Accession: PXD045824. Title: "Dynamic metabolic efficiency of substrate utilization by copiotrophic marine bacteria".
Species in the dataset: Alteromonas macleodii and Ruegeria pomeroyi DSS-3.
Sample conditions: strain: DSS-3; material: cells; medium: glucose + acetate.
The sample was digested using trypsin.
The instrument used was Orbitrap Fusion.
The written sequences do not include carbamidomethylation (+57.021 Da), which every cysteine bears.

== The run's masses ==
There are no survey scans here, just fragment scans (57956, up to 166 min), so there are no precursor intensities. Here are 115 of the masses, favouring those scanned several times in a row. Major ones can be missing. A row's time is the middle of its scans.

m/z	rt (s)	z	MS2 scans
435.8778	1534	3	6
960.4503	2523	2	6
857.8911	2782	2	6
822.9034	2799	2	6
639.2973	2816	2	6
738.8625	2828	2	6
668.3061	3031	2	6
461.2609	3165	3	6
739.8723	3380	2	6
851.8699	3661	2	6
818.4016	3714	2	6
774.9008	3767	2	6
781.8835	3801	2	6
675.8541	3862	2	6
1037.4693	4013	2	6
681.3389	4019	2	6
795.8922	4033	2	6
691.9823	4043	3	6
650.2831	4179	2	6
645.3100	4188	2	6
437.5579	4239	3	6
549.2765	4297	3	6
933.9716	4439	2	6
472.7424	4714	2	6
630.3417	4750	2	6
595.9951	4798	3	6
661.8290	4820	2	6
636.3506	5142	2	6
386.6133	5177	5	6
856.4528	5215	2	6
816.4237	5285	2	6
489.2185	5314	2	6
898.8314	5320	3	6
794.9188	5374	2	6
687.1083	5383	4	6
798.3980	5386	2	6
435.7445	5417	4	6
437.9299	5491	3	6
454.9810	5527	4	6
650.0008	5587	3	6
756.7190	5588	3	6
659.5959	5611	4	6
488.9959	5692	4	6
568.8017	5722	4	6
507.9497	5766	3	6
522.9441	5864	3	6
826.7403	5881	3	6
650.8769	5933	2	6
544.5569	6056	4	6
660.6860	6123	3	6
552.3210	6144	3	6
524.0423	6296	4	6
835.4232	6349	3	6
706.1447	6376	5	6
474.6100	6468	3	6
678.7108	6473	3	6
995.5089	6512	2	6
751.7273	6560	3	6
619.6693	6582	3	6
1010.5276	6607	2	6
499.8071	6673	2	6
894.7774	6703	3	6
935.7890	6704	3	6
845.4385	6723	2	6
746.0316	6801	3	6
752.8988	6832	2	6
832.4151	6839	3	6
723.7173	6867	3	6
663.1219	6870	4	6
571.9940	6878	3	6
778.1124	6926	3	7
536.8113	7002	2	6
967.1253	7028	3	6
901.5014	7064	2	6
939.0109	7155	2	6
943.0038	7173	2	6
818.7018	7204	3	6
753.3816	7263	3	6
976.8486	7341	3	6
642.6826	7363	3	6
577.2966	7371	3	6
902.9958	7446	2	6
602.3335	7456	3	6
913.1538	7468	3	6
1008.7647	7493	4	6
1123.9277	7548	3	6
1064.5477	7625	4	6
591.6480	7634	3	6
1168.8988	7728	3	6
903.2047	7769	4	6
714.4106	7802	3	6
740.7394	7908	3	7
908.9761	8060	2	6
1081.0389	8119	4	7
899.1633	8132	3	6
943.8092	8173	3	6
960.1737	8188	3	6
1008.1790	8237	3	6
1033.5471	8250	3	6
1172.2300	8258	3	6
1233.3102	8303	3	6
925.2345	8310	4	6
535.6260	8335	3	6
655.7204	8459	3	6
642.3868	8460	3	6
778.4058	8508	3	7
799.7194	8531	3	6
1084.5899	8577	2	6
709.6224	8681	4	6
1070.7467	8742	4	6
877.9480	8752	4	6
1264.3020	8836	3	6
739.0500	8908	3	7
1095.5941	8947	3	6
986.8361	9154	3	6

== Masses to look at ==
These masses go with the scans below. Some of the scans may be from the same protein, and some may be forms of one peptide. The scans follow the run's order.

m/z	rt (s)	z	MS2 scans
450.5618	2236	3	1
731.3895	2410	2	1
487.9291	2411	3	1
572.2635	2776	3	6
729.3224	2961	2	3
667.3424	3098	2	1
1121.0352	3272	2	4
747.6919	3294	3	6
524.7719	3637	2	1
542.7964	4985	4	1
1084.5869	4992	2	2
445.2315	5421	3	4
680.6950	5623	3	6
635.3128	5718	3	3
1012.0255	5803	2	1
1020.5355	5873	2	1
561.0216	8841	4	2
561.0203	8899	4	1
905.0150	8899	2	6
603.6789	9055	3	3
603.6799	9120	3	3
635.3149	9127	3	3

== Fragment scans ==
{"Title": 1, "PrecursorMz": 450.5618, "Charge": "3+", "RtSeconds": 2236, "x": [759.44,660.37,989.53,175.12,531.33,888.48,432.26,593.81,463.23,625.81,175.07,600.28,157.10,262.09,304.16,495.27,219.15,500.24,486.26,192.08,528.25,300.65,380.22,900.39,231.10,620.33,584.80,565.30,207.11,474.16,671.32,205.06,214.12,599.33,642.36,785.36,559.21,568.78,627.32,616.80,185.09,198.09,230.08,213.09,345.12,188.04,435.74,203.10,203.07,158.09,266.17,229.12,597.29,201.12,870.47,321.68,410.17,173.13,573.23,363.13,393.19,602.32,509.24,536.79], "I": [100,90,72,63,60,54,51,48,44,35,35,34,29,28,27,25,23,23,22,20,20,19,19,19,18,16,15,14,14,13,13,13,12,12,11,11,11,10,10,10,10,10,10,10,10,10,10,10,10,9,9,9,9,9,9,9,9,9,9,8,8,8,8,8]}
Assignment: VGGM[Oxidation]TEVEVKER (firm)
Assignments:
ion	m/z
b2	157.10
y1-NH3	158.09
y1	175.12
int EV-CO	201.12
int TE-CO	203.10
int GM[Oxidation]	205.06
int TE-H2O	213.09
b3	214.12
int EV	229.12
int TE	231.10
int GGM[Oxidation]	262.09
y4²⁺	266.17
y2	304.16
y5-H2O²⁺	321.68
int GGM[Oxidation]T	363.13
y6²⁺	380.22
y3	432.26
y7-H2O²⁺	435.74
y8-H2O²⁺	486.26
y8²⁺	495.27
y4	531.33
y9-CH4SO²⁺	536.79
y9²⁺	568.78
b6-H2O	573.23
y11-CH4SO²⁺	593.81
y10²⁺	597.29
y11-H2O²⁺	616.80
y11²⁺	625.81
y5-H2O	642.36
y5	660.37
y6	759.44
y7-H2O	870.47
y7	888.48
y8	989.53
Probable co-eluting peptide: DSFVDNAHSNSR, 3+, precursor 450.20. Ions: b2 203.07, y4 463.23, y5 600.28, y6 671.32, y7 785.36, y8 900.39

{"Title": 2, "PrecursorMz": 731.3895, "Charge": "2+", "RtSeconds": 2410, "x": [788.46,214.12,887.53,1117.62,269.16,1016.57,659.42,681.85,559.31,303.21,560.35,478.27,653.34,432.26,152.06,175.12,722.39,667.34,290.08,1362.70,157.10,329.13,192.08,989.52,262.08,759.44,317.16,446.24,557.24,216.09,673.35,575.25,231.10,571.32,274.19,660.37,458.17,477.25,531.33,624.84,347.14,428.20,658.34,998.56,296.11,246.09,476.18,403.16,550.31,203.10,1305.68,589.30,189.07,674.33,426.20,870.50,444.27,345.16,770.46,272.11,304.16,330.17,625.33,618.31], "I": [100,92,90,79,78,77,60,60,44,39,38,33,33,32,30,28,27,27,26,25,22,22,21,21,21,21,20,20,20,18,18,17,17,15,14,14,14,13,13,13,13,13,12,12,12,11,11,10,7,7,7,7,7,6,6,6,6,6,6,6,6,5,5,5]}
Relative to scan 1, the neutral mass is about 112.10 Da heavier. The peaks in common include that scan's b2 and b3. Moved by the same mass, divided by the ion's charge: that scan's y9²⁺ to 624.84 (y10²⁺ here), y10²⁺ to 653.34 (y11²⁺ here), y11²⁺ to 681.85 (y12²⁺ here).
Assignment: VGGMTEVEVKERK (firm)
Assignments:
ion	m/z
b2	157.10
int GM	189.07
int TE-CO	203.10
b3	214.12
int TE	231.10
int GGM	246.09
y2	303.21
a4	317.16
int TEV	330.17
b4	345.16
int GGMT	347.14
b5-H2O	428.20
y3	432.26
y7²⁺	444.27
y9-H2O²⁺	550.31
b6-H2O	557.24
y9²⁺	559.31
y4	560.35
b6	575.25
y10²⁺	624.84
y11²⁺	653.34
b12²⁺	658.34
y5	659.42
y12-NH3²⁺	673.35
y12²⁺	681.85
prec-H2O²⁺	722.39
y6-H2O	770.46
y6	788.46
y7-NH3	870.50
y7	887.53
y8-H2O	998.56
y8	1016.57
y9	1117.62
y11	1305.68
y12	1362.70

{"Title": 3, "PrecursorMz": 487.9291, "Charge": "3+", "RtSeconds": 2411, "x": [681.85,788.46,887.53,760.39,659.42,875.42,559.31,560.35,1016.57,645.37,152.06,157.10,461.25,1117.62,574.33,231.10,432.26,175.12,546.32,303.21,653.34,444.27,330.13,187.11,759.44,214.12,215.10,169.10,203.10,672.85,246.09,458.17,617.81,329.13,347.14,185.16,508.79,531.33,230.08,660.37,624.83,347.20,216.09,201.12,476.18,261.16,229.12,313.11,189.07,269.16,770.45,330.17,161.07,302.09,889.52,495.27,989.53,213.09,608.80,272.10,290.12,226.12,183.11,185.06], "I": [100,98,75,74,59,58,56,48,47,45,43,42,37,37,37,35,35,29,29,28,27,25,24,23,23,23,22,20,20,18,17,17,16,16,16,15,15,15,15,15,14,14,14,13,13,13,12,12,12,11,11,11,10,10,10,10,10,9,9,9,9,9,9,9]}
Same neutral mass as scan 2, in a different charge state and at about the same time. The peaks in common include that scan's y7, y7²⁺, y8, y9, y9²⁺, y10²⁺, y11²⁺ and y12²⁺.
Assignment: VGGMTEVEVKERK (firm)
Assignments:
ion	m/z
b2	157.10
int GM-CO	161.07
int GM	189.07
int EV-CO	201.12
int TE-CO	203.10
int TE-H2O	213.09
b3	214.12
int EV	229.12
int TE	231.10
int GGM	246.09
int GMT-H2O	272.10
int GMT	290.12
y2	303.21
int TEV	330.17
int GGMT	347.14
y3	432.26
y7²⁺	444.27
y8²⁺	508.79
y9²⁺	559.31
y4	560.35
y10²⁺	624.83
y11²⁺	653.34
y5	659.42
y12-H2O²⁺	672.85
y12²⁺	681.85
y6-H2O	770.45
y6	788.46
y7	887.53
y8	1016.57
y9	1117.62
Probable co-eluting peptide: VDDALNATR, 2+, precursor 487.75. Ions: y1 175.12, b2 215.10, b3 330.13, y3 347.20, y4 461.25, y5 574.33, y6 645.37, y7 760.39, y8 875.42

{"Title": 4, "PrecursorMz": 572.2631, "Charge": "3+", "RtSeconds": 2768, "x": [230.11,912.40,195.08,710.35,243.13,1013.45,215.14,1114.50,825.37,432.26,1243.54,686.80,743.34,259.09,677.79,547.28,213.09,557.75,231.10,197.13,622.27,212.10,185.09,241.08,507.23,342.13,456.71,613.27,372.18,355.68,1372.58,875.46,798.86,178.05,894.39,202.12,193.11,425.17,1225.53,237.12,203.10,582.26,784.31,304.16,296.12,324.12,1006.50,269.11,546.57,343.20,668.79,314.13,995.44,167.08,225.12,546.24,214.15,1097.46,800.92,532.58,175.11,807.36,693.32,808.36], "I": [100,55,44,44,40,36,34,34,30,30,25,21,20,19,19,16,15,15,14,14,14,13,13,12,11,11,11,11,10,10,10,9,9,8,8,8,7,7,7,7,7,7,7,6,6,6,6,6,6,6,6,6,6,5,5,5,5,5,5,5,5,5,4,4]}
Assignment: TQIEETTSDYDREK (firm)
Assignments:
ion	m/z
int TT-CO	175.11
int TT-H2O	185.09
a2	202.12
int TT	203.10
b2-H2O	212.10
b2-NH3	213.09
int IE-CO	215.14
int IE-H2O	225.12
b2	230.11
int ET	231.10
int EE-H2O	241.08
int IE	243.13
int EE	259.09
b3	343.20
y5²⁺	355.68
int IEE	372.18
y3	432.26
y7²⁺	456.71
y8²⁺	507.23
y4	547.28
y9²⁺	557.75
y10-H2O²⁺	613.27
y10²⁺	622.27
y11-H2O²⁺	677.79
y11²⁺	686.80
y5-NH3	693.32
y5	710.35
y12²⁺	743.34
y13-NH3²⁺	798.86
y13²⁺	807.36
y6	825.37
y7-H2O	894.39
y7	912.40
y8-H2O	995.44
y8	1013.45
y9-NH3	1097.46
y9	1114.50
y10-H2O	1225.53
y10	1243.54
y11	1372.58

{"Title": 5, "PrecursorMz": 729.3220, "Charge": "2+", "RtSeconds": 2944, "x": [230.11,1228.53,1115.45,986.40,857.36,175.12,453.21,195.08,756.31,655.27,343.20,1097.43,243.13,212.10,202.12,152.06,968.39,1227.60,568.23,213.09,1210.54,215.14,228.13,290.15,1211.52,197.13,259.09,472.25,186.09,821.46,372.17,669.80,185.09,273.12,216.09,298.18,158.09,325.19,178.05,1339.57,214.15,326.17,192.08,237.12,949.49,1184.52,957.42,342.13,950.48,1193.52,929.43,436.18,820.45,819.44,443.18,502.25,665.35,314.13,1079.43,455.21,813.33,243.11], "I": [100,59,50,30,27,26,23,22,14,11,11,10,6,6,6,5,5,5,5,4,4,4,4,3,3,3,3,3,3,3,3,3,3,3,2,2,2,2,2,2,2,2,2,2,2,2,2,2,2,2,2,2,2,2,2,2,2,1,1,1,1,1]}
Compared with scan 4, this peptide measures about 257.14 Da lighter. Shared peaks include scan 4's b2 and b3. Shifted by that mass: scan 4's y3 to 175.12 (y1 here), y4 to 290.15 (y2 here), y5 to 453.21 (y3 here), y6 to 568.23 (y4 here), y7 to 655.27 (y5 here).
Assignment: TQIEETTSDYDR (firm)
Assignments:
ion	m/z
y1-NH3	158.09
y1	175.12
a2	202.12
b2-H2O	212.10
b2-NH3	213.09
int IE-CO	215.14
b2	230.11
int IE	243.13
int EE	259.09
y2-NH3	273.12
y2	290.15
b3-H2O	325.19
b3-NH3	326.17
b3	343.20
int IEE	372.17
y3-NH3	436.18
y3	453.21
b4-NH3	455.21
y4	568.23
y5	655.27
y6	756.31
y7	857.36
y8-H2O	968.39
y8	986.40
y9-H2O	1097.43
y9	1115.45
y10	1228.53
y11-NH3	1339.57

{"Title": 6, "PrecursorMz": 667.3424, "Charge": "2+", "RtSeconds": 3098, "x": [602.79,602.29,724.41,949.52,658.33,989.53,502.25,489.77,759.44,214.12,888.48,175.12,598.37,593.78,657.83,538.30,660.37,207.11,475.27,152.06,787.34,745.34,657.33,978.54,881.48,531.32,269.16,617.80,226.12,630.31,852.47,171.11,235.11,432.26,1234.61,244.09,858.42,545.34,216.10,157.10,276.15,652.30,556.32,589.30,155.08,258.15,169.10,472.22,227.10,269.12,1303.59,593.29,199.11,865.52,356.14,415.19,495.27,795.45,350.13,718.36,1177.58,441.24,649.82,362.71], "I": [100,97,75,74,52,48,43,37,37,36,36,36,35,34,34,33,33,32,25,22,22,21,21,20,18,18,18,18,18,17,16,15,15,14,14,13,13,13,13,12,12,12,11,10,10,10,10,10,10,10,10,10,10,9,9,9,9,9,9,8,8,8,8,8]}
Against scan 1, the neutral mass is about 15.99 Da lighter. Shared peaks include scan 1's y1, y3, y4, y5, y6, y7, y8 and y8²⁺. Shifted by that mass, divided by the ion's charge: scan 1's y10²⁺ to 589.30, y11²⁺ to 617.80.
Assignment: VGGMTEVEVKER (firm)
Assignments:
ion	m/z
b2	157.10
y1	175.12
b3	214.12
y3	432.26
y8²⁺	495.27
y4	531.32
y10²⁺	589.30
y11²⁺	617.80
y5	660.37
y6	759.44
y7	888.48
y8	989.53
y10	1177.58
y11	1234.61
Probable co-eluting peptide: AYDQIDGAPEEK, 2+, precursor 668.31. Ions: b2 235.11, y2 276.15, b3 350.13, y4 502.25, y6 630.31, y7 745.34, y8 858.42

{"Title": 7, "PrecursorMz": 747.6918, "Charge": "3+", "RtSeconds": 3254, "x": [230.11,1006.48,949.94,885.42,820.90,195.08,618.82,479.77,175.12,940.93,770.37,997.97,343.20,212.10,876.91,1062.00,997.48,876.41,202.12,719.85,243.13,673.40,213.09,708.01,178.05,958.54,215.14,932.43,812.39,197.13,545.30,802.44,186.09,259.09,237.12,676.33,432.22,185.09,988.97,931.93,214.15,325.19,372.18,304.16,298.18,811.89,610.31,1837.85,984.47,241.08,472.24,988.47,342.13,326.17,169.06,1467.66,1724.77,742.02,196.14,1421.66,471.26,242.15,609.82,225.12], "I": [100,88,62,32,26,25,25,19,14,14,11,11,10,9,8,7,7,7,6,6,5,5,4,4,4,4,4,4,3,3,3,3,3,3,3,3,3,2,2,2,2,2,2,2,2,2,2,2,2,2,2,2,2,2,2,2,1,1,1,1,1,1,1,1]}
Relative to scan 4, this peptide measures about 526.29 Da heavier. Shared peaks include scan 4's b2 and b3. Moved by the same mass, divided by the ion's charge: scan 4's y3 to 958.54 (y7 here), y5²⁺ to 618.82 (y9²⁺ here), y7²⁺ to 719.85 (y11²⁺ here), y8²⁺ to 770.37 (y12²⁺ here), y9²⁺ to 820.90 (y13²⁺ here).
Assignment: TQIEETTSDYDREKLQER (firm)
Assignments:
ion	m/z
y1	175.12
a2	202.12
b2-H2O	212.10
b2-NH3	213.09
int QI-CO	214.15
int IE-CO	215.14
int IE-H2O	225.12
b2	230.11
int EE-H2O	241.08
int QI	242.15
int IE	243.13
int EE	259.09
y2	304.16
b3-H2O	325.19
b3-NH3	326.17
b3	343.20
int IEE	372.18
y3	432.22
y7-NH3²⁺	471.26
b4	472.24
y7²⁺	479.77
y4	545.30
y9-H2O²⁺	609.82
y9-NH3²⁺	610.31
y9²⁺	618.82
y5	673.40
y10²⁺	676.33
y11²⁺	719.85
prec-NH3³⁺	742.02
y12²⁺	770.37
y6	802.44
y13-H2O²⁺	811.89
y13-H2O²⁺ 13C	812.39
y13²⁺	820.90
y14-H2O²⁺	876.41
y14-NH3²⁺	876.91
y14²⁺	885.42
y15-H2O²⁺	940.93
y15²⁺	949.94
y7	958.54
y16-H2O²⁺	997.48
y16-NH3²⁺	997.97
y16²⁺	1006.48
y17-NH3²⁺	1062.00
y11-NH3	1421.66

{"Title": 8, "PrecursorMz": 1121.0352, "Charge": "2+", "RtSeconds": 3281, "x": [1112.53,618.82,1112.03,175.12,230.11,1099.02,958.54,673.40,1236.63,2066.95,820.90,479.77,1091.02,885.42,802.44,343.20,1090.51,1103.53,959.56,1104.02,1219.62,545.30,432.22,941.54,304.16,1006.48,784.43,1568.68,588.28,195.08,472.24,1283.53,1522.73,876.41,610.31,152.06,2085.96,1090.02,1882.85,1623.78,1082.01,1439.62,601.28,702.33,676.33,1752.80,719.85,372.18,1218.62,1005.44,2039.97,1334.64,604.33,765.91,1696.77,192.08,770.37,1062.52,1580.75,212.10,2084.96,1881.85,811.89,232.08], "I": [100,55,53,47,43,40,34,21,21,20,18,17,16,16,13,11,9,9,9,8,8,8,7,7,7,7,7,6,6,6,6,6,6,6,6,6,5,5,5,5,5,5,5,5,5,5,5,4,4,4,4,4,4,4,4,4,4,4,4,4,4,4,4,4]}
The same neutral mass as scan 7, in a different charge state and at about the same time. Recurring here: scan 7's y7, y9²⁺, y10²⁺, y11²⁺, y12²⁺, y13²⁺, y14²⁺ and y16²⁺.
Assignment: TQIEETTSDYDREKLQER (firm)
Assignments:
ion	m/z
y1	175.12
b2-H2O	212.10
b2	230.11
y2	304.16
b3	343.20
int IEE	372.18
y3	432.22
b4	472.24
y4	545.30
b5	601.28
y9-NH3²⁺	610.31
y9²⁺	618.82
y5	673.40
y10²⁺	676.33
b6	702.33
y11²⁺	719.85
y12²⁺	770.37
y6-H2O	784.43
y6	802.44
y13-H2O²⁺	811.89
y13²⁺	820.90
y14-H2O²⁺	876.41
y14²⁺	885.42
y7	958.54
b9	1005.44
y16²⁺	1006.48
prec-H2O²⁺	1112.03
prec-NH3²⁺	1112.53
y9-H2O	1218.62
y9	1236.63
b11	1283.53
y10-NH3	1334.64
b12	1439.62
b13	1568.68
b14	1696.77
y14-NH3	1752.80
y15-NH3	1881.85
y15-NH3 13C	1882.85
b17	2066.95

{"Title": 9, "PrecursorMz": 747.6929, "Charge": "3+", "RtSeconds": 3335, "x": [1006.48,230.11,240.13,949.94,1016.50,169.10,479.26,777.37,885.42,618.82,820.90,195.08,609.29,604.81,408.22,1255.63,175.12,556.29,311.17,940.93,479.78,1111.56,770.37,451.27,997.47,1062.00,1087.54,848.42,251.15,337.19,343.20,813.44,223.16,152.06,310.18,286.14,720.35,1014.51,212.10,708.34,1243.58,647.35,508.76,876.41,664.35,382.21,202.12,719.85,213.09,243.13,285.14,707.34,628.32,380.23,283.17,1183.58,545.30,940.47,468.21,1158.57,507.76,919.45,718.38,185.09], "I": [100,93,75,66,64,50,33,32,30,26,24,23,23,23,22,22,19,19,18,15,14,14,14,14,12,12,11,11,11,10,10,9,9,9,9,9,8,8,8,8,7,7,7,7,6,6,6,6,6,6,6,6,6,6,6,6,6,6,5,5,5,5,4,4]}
The same neutral mass as scan 8, at another charge. Recurring here: that scan's b3, y1, y9²⁺, y11²⁺, y12²⁺, y13²⁺, y14²⁺ and y16²⁺.
Assignment: TQIEETTSDYDREKLQER (firm)
Assignments:
ion	m/z
y1	175.12
a2	202.12
b2-H2O	212.10
b2-NH3	213.09
b2	230.11
int IE	243.13
b3	343.20
y7²⁺	479.78
y9²⁺	618.82
y11²⁺	719.85
y11²⁺ 13C	720.35
y12²⁺	770.37
y13²⁺	820.90
y14-H2O²⁺	876.41
y14²⁺	885.42
y15-H2O²⁺	940.93
y15²⁺	949.94
y16-H2O²⁺	997.47
y16²⁺	1006.48
y17-NH3²⁺	1062.00

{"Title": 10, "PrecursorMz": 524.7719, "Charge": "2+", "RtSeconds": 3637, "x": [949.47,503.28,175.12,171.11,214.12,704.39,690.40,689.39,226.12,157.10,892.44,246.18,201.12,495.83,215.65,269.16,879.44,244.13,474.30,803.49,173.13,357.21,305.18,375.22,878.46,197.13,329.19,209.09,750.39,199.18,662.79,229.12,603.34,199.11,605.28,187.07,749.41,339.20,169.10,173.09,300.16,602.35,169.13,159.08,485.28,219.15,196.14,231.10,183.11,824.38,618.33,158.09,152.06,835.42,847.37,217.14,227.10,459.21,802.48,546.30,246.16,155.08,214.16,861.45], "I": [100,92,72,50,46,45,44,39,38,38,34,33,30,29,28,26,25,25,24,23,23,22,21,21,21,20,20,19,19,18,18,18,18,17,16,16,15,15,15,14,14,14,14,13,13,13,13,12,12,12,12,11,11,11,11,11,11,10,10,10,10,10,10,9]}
Against scan 6, the neutral mass is about 285.14 Da lighter. The peaks in common include scan 6's b2 and b3. Shifted by that mass: scan 6's y4 to 246.18 (y2 here), y5 to 375.22 (y3 here), y6 to 474.30 (y4 here), y7 to 603.34 (y5 here), y8 to 704.39 (y6 here).
Assignment: VGGMTEVEVK (firm)
Assignments:
ion	m/z
b2	157.10
b3	214.12
y2	246.18
y3-H2O	357.21
y3	375.22
int TEVE	459.21
y4	474.30
y5	603.34
y6	704.39
y7	835.42
y8	892.44
y9	949.47

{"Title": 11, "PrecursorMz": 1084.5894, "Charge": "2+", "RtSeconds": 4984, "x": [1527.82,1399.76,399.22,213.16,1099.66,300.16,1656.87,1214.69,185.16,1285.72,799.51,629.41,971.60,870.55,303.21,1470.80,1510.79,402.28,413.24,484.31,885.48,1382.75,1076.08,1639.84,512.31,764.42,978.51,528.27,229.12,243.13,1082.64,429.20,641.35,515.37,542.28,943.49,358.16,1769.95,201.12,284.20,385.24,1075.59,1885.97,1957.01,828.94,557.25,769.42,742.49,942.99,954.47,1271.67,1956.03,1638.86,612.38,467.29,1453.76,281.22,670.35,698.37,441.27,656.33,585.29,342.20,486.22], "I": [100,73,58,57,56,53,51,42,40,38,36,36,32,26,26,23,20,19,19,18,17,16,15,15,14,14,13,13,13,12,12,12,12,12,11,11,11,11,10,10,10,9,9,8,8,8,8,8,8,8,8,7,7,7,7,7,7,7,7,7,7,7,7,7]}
Assignment: VLADLEGANADQTAGINIVRK (firm)
Assignments:
ion	m/z
a2	185.16
int DL-CO	201.12
b2	213.16
int DL	229.12
int LE	243.13
b3	284.20
int LAD	300.16
y2	303.21
int DLE	358.16
b4	399.22
y3	402.28
int LADL	413.24
int ADLE	429.20
a5	484.31
b5	512.31
y4	515.37
y5-NH3	612.38
y5	629.41
b6	641.35
b7	698.37
y6	742.49
y15²⁺	764.42
y7	799.51
y16²⁺	828.94
y8	870.55
y17²⁺	885.48
y18²⁺	942.99
y18²⁺ 13C	943.49
y9	971.60
y19²⁺	978.51
prec-H2O²⁺	1075.59
prec-NH3²⁺	1076.08
y10-NH3	1082.64
y10	1099.66
y11	1214.69
y12	1285.72
y13-NH3	1382.75
y13	1399.76
y14-NH3	1453.76
y14	1470.80
y15-NH3	1510.79
y15	1527.82
y16-H2O	1638.86
y16-NH3	1639.84
y16	1656.87
y17	1769.95
y19	1956.03

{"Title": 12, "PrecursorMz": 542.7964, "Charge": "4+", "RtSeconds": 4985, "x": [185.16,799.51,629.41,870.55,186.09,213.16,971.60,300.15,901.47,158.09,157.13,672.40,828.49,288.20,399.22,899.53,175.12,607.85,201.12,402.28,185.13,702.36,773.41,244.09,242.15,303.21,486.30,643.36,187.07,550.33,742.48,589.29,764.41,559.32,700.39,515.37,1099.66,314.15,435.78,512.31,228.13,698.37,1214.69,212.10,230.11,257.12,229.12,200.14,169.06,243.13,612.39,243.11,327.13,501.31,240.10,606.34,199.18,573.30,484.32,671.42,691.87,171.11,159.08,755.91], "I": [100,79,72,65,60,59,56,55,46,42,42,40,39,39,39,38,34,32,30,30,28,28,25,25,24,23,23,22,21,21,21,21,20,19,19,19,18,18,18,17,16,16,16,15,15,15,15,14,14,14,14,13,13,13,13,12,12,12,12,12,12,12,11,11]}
The same neutral mass as scan 11, at another charge and at about the same time. Shared peaks include that scan's y4, y5, y7, y8, y9, y10, y11 and y15²⁺.
Assignment: VLADLEGANADQTAGINIVRK (firm)
Assignments:
ion	m/z
int LA-CO	157.13
int AD-CO	159.08
int GI	171.11
int LA	185.13
a2	185.16
int AD	187.07
int IN-CO	200.14
int DL-CO	201.12
int QT-H2O	212.10
b2	213.16
int IN	228.13
int DL	229.12
int QT	230.11
int AGI	242.15
int GAN	243.11
int LE	243.13
int DQ	244.09
int LAD	300.15
y2	303.21
b4	399.22
y3	402.28
y8²⁺	435.78
a5	484.32
y9²⁺	486.30
b5	512.31
y4	515.37
y10²⁺	550.33
y11²⁺	607.85
y5-NH3	612.39
y5	629.41
y12²⁺	643.36
y13-NH3²⁺	691.87
b7	698.37
y13²⁺	700.39
y15²⁺	764.41
y7	799.51
y8	870.55
y9	971.60
y10	1099.66
y11	1214.69
Probable co-eluting peptide: NAAGVIAAIER, 2+, precursor 542.81. Ions: y1 175.12, b2 186.09, b3 257.12, b4 314.15, y5 559.32, y6 672.40, y8 828.49, y9 899.53

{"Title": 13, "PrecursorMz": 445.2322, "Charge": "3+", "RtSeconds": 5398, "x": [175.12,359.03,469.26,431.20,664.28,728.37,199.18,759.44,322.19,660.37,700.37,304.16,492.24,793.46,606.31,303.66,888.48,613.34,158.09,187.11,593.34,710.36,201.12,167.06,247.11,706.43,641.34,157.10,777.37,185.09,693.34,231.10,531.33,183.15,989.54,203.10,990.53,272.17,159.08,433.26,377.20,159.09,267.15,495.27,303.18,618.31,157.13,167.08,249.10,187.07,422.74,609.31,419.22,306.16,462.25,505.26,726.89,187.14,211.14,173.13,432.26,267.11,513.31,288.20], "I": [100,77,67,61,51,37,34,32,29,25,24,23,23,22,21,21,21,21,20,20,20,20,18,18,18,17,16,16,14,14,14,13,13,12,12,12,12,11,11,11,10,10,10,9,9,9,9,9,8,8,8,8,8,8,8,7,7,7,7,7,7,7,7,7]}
Same neutral mass as scan 6, at another charge, but 38 min later. The peaks in common include scan 6's b2, y1, y3, y4, y5, y6, y7 and y8²⁺.
Assignment: VGGMTEVEVKER (firm)
Assignments:
ion	m/z
b2	157.10
y1-NH3	158.09
y1	175.12
y2	304.16
y3	432.26
y8²⁺	495.27
y4-H2O	513.31
y4	531.33
y5	660.37
y6	759.44
y7	888.48

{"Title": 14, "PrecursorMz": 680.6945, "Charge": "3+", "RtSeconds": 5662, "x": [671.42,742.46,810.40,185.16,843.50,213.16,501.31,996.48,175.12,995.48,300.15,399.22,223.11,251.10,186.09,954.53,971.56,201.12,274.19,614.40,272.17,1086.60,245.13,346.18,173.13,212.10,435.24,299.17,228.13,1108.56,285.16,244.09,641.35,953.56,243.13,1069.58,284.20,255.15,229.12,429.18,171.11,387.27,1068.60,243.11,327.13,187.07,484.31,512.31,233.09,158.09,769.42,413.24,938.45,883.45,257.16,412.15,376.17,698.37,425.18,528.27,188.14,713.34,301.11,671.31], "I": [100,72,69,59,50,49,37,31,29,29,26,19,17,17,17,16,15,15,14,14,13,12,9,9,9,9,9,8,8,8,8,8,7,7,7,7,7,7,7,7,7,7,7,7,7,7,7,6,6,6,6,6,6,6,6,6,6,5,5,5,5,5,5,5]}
Compared with scan 12, the neutral mass is about 128.09 Da lighter. Shared peaks include scan 12's b2, b4, b5 and b7. Moved by the same mass: scan 12's y2 to 175.12 (y1 here), y3 to 274.19 (y2 here), y4 to 387.27 (y3 here), y5 to 501.31 (y4 here), y7 to 671.42 (y6 here).
Assignment: VLADLEGANADQTAGINIVR (firm)
Assignments:
ion	m/z
y1-NH3	158.09
int GI	171.11
y1	175.12
a2	185.16
int AN	186.09
int AD	187.07
int DL-CO	201.12
b2	213.16
int IN	228.13
int DL	229.12
int GAN	243.11
int LE	243.13
int DQ	244.09
y2-NH3	257.16
y2	274.19
b3	284.20
int GIN	285.16
int LAD	300.15
int NAD	301.11
y3	387.27
b4	399.22
int LADL	413.24
y4	501.31
b5	512.31
y5	614.40
b6	641.35
y6	671.42
b7	698.37
y7	742.46
y8	843.50
b9	883.45
y9-H2O	953.56
y9-NH3	954.53
y9	971.56
y10	1086.60
Probable co-eluting peptide: YSIGQPFMYPR, 2+, precursor 679.83. Ions: b2 251.10, y2 272.17, y3 435.24, y5 713.34, y6 810.40, y7 938.45, y8 995.48, y9 1108.56

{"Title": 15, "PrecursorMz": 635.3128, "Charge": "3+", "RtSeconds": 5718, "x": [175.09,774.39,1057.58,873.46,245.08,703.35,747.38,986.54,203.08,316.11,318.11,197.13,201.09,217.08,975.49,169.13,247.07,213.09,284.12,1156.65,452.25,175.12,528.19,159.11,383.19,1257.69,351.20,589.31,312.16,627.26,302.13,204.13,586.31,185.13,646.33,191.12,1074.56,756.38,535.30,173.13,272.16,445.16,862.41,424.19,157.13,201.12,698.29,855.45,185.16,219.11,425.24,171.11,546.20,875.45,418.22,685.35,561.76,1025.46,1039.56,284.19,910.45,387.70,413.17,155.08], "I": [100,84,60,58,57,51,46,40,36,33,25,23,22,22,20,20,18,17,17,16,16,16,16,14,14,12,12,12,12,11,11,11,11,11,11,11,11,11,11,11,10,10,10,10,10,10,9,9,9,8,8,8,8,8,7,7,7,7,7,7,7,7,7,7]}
Assignment: DETTIVDGAGEKAEIEAR (tentative)
Assignments:
ion	m/z
y1	175.12
a2	217.08
b2	245.08

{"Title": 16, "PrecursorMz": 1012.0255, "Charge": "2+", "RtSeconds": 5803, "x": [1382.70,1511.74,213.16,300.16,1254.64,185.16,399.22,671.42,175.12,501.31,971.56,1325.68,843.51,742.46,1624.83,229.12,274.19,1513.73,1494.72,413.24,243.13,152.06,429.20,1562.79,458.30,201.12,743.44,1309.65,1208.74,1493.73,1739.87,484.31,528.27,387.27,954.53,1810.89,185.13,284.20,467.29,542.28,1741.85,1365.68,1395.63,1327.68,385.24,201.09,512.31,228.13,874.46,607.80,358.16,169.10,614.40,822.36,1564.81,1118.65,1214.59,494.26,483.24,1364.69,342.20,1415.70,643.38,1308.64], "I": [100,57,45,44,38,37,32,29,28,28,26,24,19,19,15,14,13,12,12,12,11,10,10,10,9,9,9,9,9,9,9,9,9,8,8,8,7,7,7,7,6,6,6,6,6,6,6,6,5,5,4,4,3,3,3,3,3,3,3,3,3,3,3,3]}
Compared with scan 14, the neutral mass is about 17.03 Da lighter. Shared peaks include that scan's y2, y3, y4, y5, y6, y7, y8 and y9.
Assignment: VLADLEGAN[Ammonia-loss]ADQTAGINIVR (fair)
Assignments:
ion	m/z
y1	175.12
int LA	185.13
a2	185.16
int DL-CO	201.12
b2	213.16
int IN	228.13
int DL	229.12
int LE	243.13
y2	274.19
b3	284.20
int LAD	300.16
int DLE	358.16
y3	387.27
b4	399.22
int LADL	413.24
int ADLE	429.20
a5	484.31
y4	501.31
b5	512.31
y5	614.40
y6	671.42
y7	742.46
y8	843.51
y9-NH3	954.53
y9	971.56
y12	1254.64
y13	1325.68
y14-H2O	1364.69
y14-NH3	1365.68
y14	1382.70
y15-H2O	1493.73
y15-NH3	1494.72
y15	1511.74
y16	1624.83
y17	1739.87
y18	1810.89

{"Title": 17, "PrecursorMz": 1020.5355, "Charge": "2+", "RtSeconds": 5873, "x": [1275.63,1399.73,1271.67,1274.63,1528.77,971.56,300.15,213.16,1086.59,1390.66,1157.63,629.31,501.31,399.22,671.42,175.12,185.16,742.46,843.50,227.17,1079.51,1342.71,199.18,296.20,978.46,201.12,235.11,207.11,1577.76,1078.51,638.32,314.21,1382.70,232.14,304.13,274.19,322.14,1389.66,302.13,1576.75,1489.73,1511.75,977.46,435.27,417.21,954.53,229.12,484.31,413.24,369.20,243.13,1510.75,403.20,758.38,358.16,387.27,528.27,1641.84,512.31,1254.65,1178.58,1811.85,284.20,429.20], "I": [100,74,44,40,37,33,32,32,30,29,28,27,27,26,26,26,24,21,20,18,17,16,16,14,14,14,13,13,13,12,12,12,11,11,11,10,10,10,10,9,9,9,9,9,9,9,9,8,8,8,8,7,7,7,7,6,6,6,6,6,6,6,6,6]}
Same neutral mass as scan 14, at another charge, but 4 min later. The peaks in common include that scan's y2, y3, y4, y6, y7, y8, y9 and y10.
Assignment: VLADLEGANADQTAGINIVR (firm)
Assignments:
ion	m/z
y1	175.12
a2	185.16
int DL-CO	201.12
b2	213.16
int DL	229.12
int LE	243.13
y2	274.19
b3	284.20
int LAD	300.15
int DLE	358.16
y3	387.27
b4	399.22
int LADL	413.24
int ADLE	429.20
a5	484.31
y4	501.31
b5	512.31
y6	671.42
y7	742.46
y8	843.50
y9-NH3	954.53
y9	971.56
y10	1086.59
y11	1157.63
y12-NH3	1254.65
y12	1271.67
y13	1342.71
y14-NH3	1382.70
y14	1399.73
y15-H2O	1510.75
y15-NH3	1511.75
y15	1528.77
y16	1641.84

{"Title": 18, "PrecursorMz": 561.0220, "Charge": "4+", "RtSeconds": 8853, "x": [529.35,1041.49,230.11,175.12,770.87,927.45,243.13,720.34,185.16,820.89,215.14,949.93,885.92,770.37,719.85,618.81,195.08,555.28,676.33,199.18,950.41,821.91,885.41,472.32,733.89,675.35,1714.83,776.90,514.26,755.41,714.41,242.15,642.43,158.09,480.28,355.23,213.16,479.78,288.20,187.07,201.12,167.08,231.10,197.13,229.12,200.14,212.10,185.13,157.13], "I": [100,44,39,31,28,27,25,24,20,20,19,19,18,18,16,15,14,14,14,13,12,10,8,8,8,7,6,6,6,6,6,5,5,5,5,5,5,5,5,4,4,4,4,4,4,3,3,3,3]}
Same neutral mass as scan 9, in a different charge state, but 92 min later. Recurring here: that scan's y1, y7²⁺, y9²⁺, y11²⁺, y12²⁺, y13²⁺, y14²⁺ and y15²⁺.
Assignment: TQIEETTSDYDREKLQER (firm)
Assignments:
ion	m/z
y1-NH3	158.09
y1	175.12
b2-H2O	212.10
b2	230.11
y7²⁺	479.78
y7²⁺ 13C	480.28
y9²⁺	618.81
y10²⁺	676.33
y11²⁺	719.85
y12²⁺	770.37
y12²⁺ 13C	770.87
y13²⁺	820.89
y14²⁺	885.41
y15²⁺	949.93

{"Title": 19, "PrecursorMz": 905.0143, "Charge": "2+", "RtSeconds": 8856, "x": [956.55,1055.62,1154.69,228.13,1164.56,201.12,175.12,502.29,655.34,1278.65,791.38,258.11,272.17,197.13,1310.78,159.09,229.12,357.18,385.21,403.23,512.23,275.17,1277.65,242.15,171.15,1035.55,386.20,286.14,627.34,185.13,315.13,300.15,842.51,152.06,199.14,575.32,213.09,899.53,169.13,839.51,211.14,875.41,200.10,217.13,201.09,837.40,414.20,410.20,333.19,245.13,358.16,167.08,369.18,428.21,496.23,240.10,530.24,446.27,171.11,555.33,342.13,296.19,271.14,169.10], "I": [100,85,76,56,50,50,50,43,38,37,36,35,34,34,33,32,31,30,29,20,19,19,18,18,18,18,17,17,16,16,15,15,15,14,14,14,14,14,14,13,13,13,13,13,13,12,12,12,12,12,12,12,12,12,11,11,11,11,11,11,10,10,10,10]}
Assignment: AAVQEGVVVGGGVALVQAGK (firm)
Assignments:
ion	m/z
int GVA	228.13
b3	242.15
int VGGG	271.14
y3	275.17
int EGV	286.14
int QEG	315.13
int VQE	357.18
y4-NH3	386.20
y4	403.23
int VQEG	414.20
int AVQE	428.21
y5	502.29
b7	655.34
y9	842.51
y10	899.53
y11	956.55
y12	1055.62
y13	1154.69
y15	1310.78
Probable co-eluting peptide: DLETALMELSEELASR, 2+, precursor 903.94. Ions: y1 175.12, b2 229.12, y3 333.19, b3 358.16, y4 446.27, y5 575.32, y7 791.38, y10 1164.56

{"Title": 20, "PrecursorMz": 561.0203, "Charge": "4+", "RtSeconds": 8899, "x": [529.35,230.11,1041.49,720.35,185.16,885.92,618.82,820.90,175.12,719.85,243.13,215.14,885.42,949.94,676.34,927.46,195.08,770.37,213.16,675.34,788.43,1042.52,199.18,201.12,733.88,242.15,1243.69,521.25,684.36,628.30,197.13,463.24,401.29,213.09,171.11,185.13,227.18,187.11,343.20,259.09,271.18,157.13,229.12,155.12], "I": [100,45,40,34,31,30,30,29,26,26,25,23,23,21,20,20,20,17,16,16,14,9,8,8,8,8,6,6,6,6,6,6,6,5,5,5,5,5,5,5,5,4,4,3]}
Same neutral mass as scan 7, in a different charge state, but 94 min later. Shared peaks include scan 7's y1, y9²⁺, y10²⁺, y11²⁺, y12²⁺, y13²⁺, y14²⁺ and y15²⁺.
Assignment: TQIEETTSDYDREKLQER (firm)
Assignments:
ion	m/z
y1	175.12
b2-NH3	213.09
b2	230.11
b3	343.20
y9²⁺	618.82
y10²⁺	676.34
y11²⁺	719.85
y11²⁺ 13C	720.35
y12²⁺	770.37
y13²⁺	820.90
y14²⁺	885.42
y14²⁺ 13C	885.92
y15²⁺	949.94

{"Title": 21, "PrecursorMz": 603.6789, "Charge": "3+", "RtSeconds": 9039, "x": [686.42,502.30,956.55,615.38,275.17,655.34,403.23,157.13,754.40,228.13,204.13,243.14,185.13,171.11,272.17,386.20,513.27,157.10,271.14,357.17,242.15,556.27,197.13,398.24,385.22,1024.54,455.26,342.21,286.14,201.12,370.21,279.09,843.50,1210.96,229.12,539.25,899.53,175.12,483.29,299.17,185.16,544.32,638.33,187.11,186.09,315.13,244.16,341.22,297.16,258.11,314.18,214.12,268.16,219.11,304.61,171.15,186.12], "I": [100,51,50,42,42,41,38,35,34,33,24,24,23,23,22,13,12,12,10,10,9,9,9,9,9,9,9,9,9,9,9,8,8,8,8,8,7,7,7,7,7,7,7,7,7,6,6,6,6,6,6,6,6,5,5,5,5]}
Same neutral mass as scan 19, in a different charge state, but 3 min later. Shared peaks include scan 19's b3, b7, y3, y4, y5, y10 and y11.
Assignment: AAVQEGVVVGGGVALVQAGK (firm)
Assignments:
ion	m/z
int GV	157.10
int AL-CO	157.13
int AV	171.11
int AL	185.13
y2-H2O	186.12
y2-NH3	187.11
y2	204.13
int VGG	214.12
int VQ	228.13
b3	242.15
int QE	258.11
int VGGG	271.14
y3	275.17
int EGV	286.14
int AVQ	299.17
int QEG	315.13
int LVQ	341.22
a4	342.21
int VQE	357.17
b4	370.21
y4-H2O	385.22
y4-NH3	386.20
y4	403.23
y5	502.30
b6-NH3	539.25
b6	556.27
y6	615.38
b7	655.34
y7	686.42
b8	754.40
y10	899.53
y11	956.55
b12	1024.54

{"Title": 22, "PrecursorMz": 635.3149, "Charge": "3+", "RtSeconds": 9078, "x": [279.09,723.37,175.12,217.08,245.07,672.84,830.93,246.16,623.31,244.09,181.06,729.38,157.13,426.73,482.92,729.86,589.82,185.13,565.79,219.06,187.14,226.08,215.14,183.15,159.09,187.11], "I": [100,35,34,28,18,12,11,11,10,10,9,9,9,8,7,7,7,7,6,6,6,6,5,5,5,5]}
Assignment: DETTIVDGAGEKAEIEAR (good)
Assignments:
ion	m/z
y1	175.12
a2	217.08
int DGA	244.09
b2	245.07
y2	246.16
y11²⁺	565.79
y12²⁺	623.31
y13²⁺	672.84
y14²⁺	729.38

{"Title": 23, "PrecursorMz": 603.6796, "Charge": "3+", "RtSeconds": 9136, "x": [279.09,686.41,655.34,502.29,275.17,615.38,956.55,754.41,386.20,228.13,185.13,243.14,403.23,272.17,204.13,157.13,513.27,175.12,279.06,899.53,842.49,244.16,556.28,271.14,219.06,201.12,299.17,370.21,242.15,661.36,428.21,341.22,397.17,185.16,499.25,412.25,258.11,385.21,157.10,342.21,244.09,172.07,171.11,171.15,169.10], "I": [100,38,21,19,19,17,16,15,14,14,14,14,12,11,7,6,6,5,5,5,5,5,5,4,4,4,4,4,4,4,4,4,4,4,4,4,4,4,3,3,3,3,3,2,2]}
The same precursor as scan 21, but 2 min later. The peaks in common include scan 21's y2, y3, y4, y5, y6, y7, y10 and y11.
Assignment: AAVQEGVVVGGGVALVQAGK (firm)
Assignments:
ion	m/z
int GV	157.10
int AL-CO	157.13
int AV	171.11
int GGG	172.07
int AL	185.13
y2	204.13
int VQ	228.13
b3	242.15
int QE	258.11
int VGGG	271.14
y3	275.17
int AVQ	299.17
int LVQ	341.22
a4	342.21
b4	370.21
y4-H2O	385.21
y4-NH3	386.20
y4	403.23
int ALVQ	412.25
int AVQE	428.21
b5	499.25
y5	502.29
y6	615.38
b7	655.34
y7	686.41
b8	754.41
y10	899.53
y11	956.55

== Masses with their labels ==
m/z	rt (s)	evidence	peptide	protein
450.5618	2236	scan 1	VGGM[Oxidation]TEVEVKER	groEL
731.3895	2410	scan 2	VGGMTEVEVKERK	groEL
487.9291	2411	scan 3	VGGMTEVEVKERK	groEL
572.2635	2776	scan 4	TQIEETTSDYDREK	groEL
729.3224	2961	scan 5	TQIEETTSDYDR	groEL
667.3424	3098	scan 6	VGGMTEVEVKER	groEL
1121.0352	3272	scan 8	TQIEETTSDYDREKLQER	groEL
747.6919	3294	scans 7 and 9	TQIEETTSDYDREKLQER	groEL
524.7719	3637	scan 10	VGGMTEVEVK	groEL
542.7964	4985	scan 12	VLADLEGANADQTAGINIVRK	groEL
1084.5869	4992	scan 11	VLADLEGANADQTAGINIVRK	groEL
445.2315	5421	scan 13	VGGMTEVEVKER	groEL
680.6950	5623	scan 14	VLADLEGANADQTAGINIVR	groEL
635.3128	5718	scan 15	DETTIVDGAGEKAEIEAR (uncertain)	groEL, if the peptide is right
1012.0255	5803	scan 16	VLADLEGAN[Ammonia-loss]ADQTAGINIVR (uncertain)	groEL, if the peptide is right
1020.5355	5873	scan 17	VLADLEGANADQTAGINIVR	groEL
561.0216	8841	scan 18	TQIEETTSDYDREKLQER	groEL
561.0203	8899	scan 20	TQIEETTSDYDREKLQER	groEL
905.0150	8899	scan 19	AAVQEGVVVGGGVALVQAGK	groEL
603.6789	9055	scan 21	AAVQEGVVVGGGVALVQAGK	groEL
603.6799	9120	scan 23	AAVQEGVVVGGGVALVQAGK	groEL
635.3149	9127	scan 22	DETTIVDGAGEKAEIEAR	groEL

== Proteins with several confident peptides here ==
- Scans 1, 2, 3, 4, 5, 6, 7, 8, 9, 10, 11, 12, 13, 14, 17, 18, 19, 20, 21, 22 and 23: 10 peptides of Chaperonin GroEL (groEL, Q5LV15). These scans cover residues 328-345, 351-368, 381-393 and 405-445 of its 546 residues. Scans 15 and 16 may belong here too.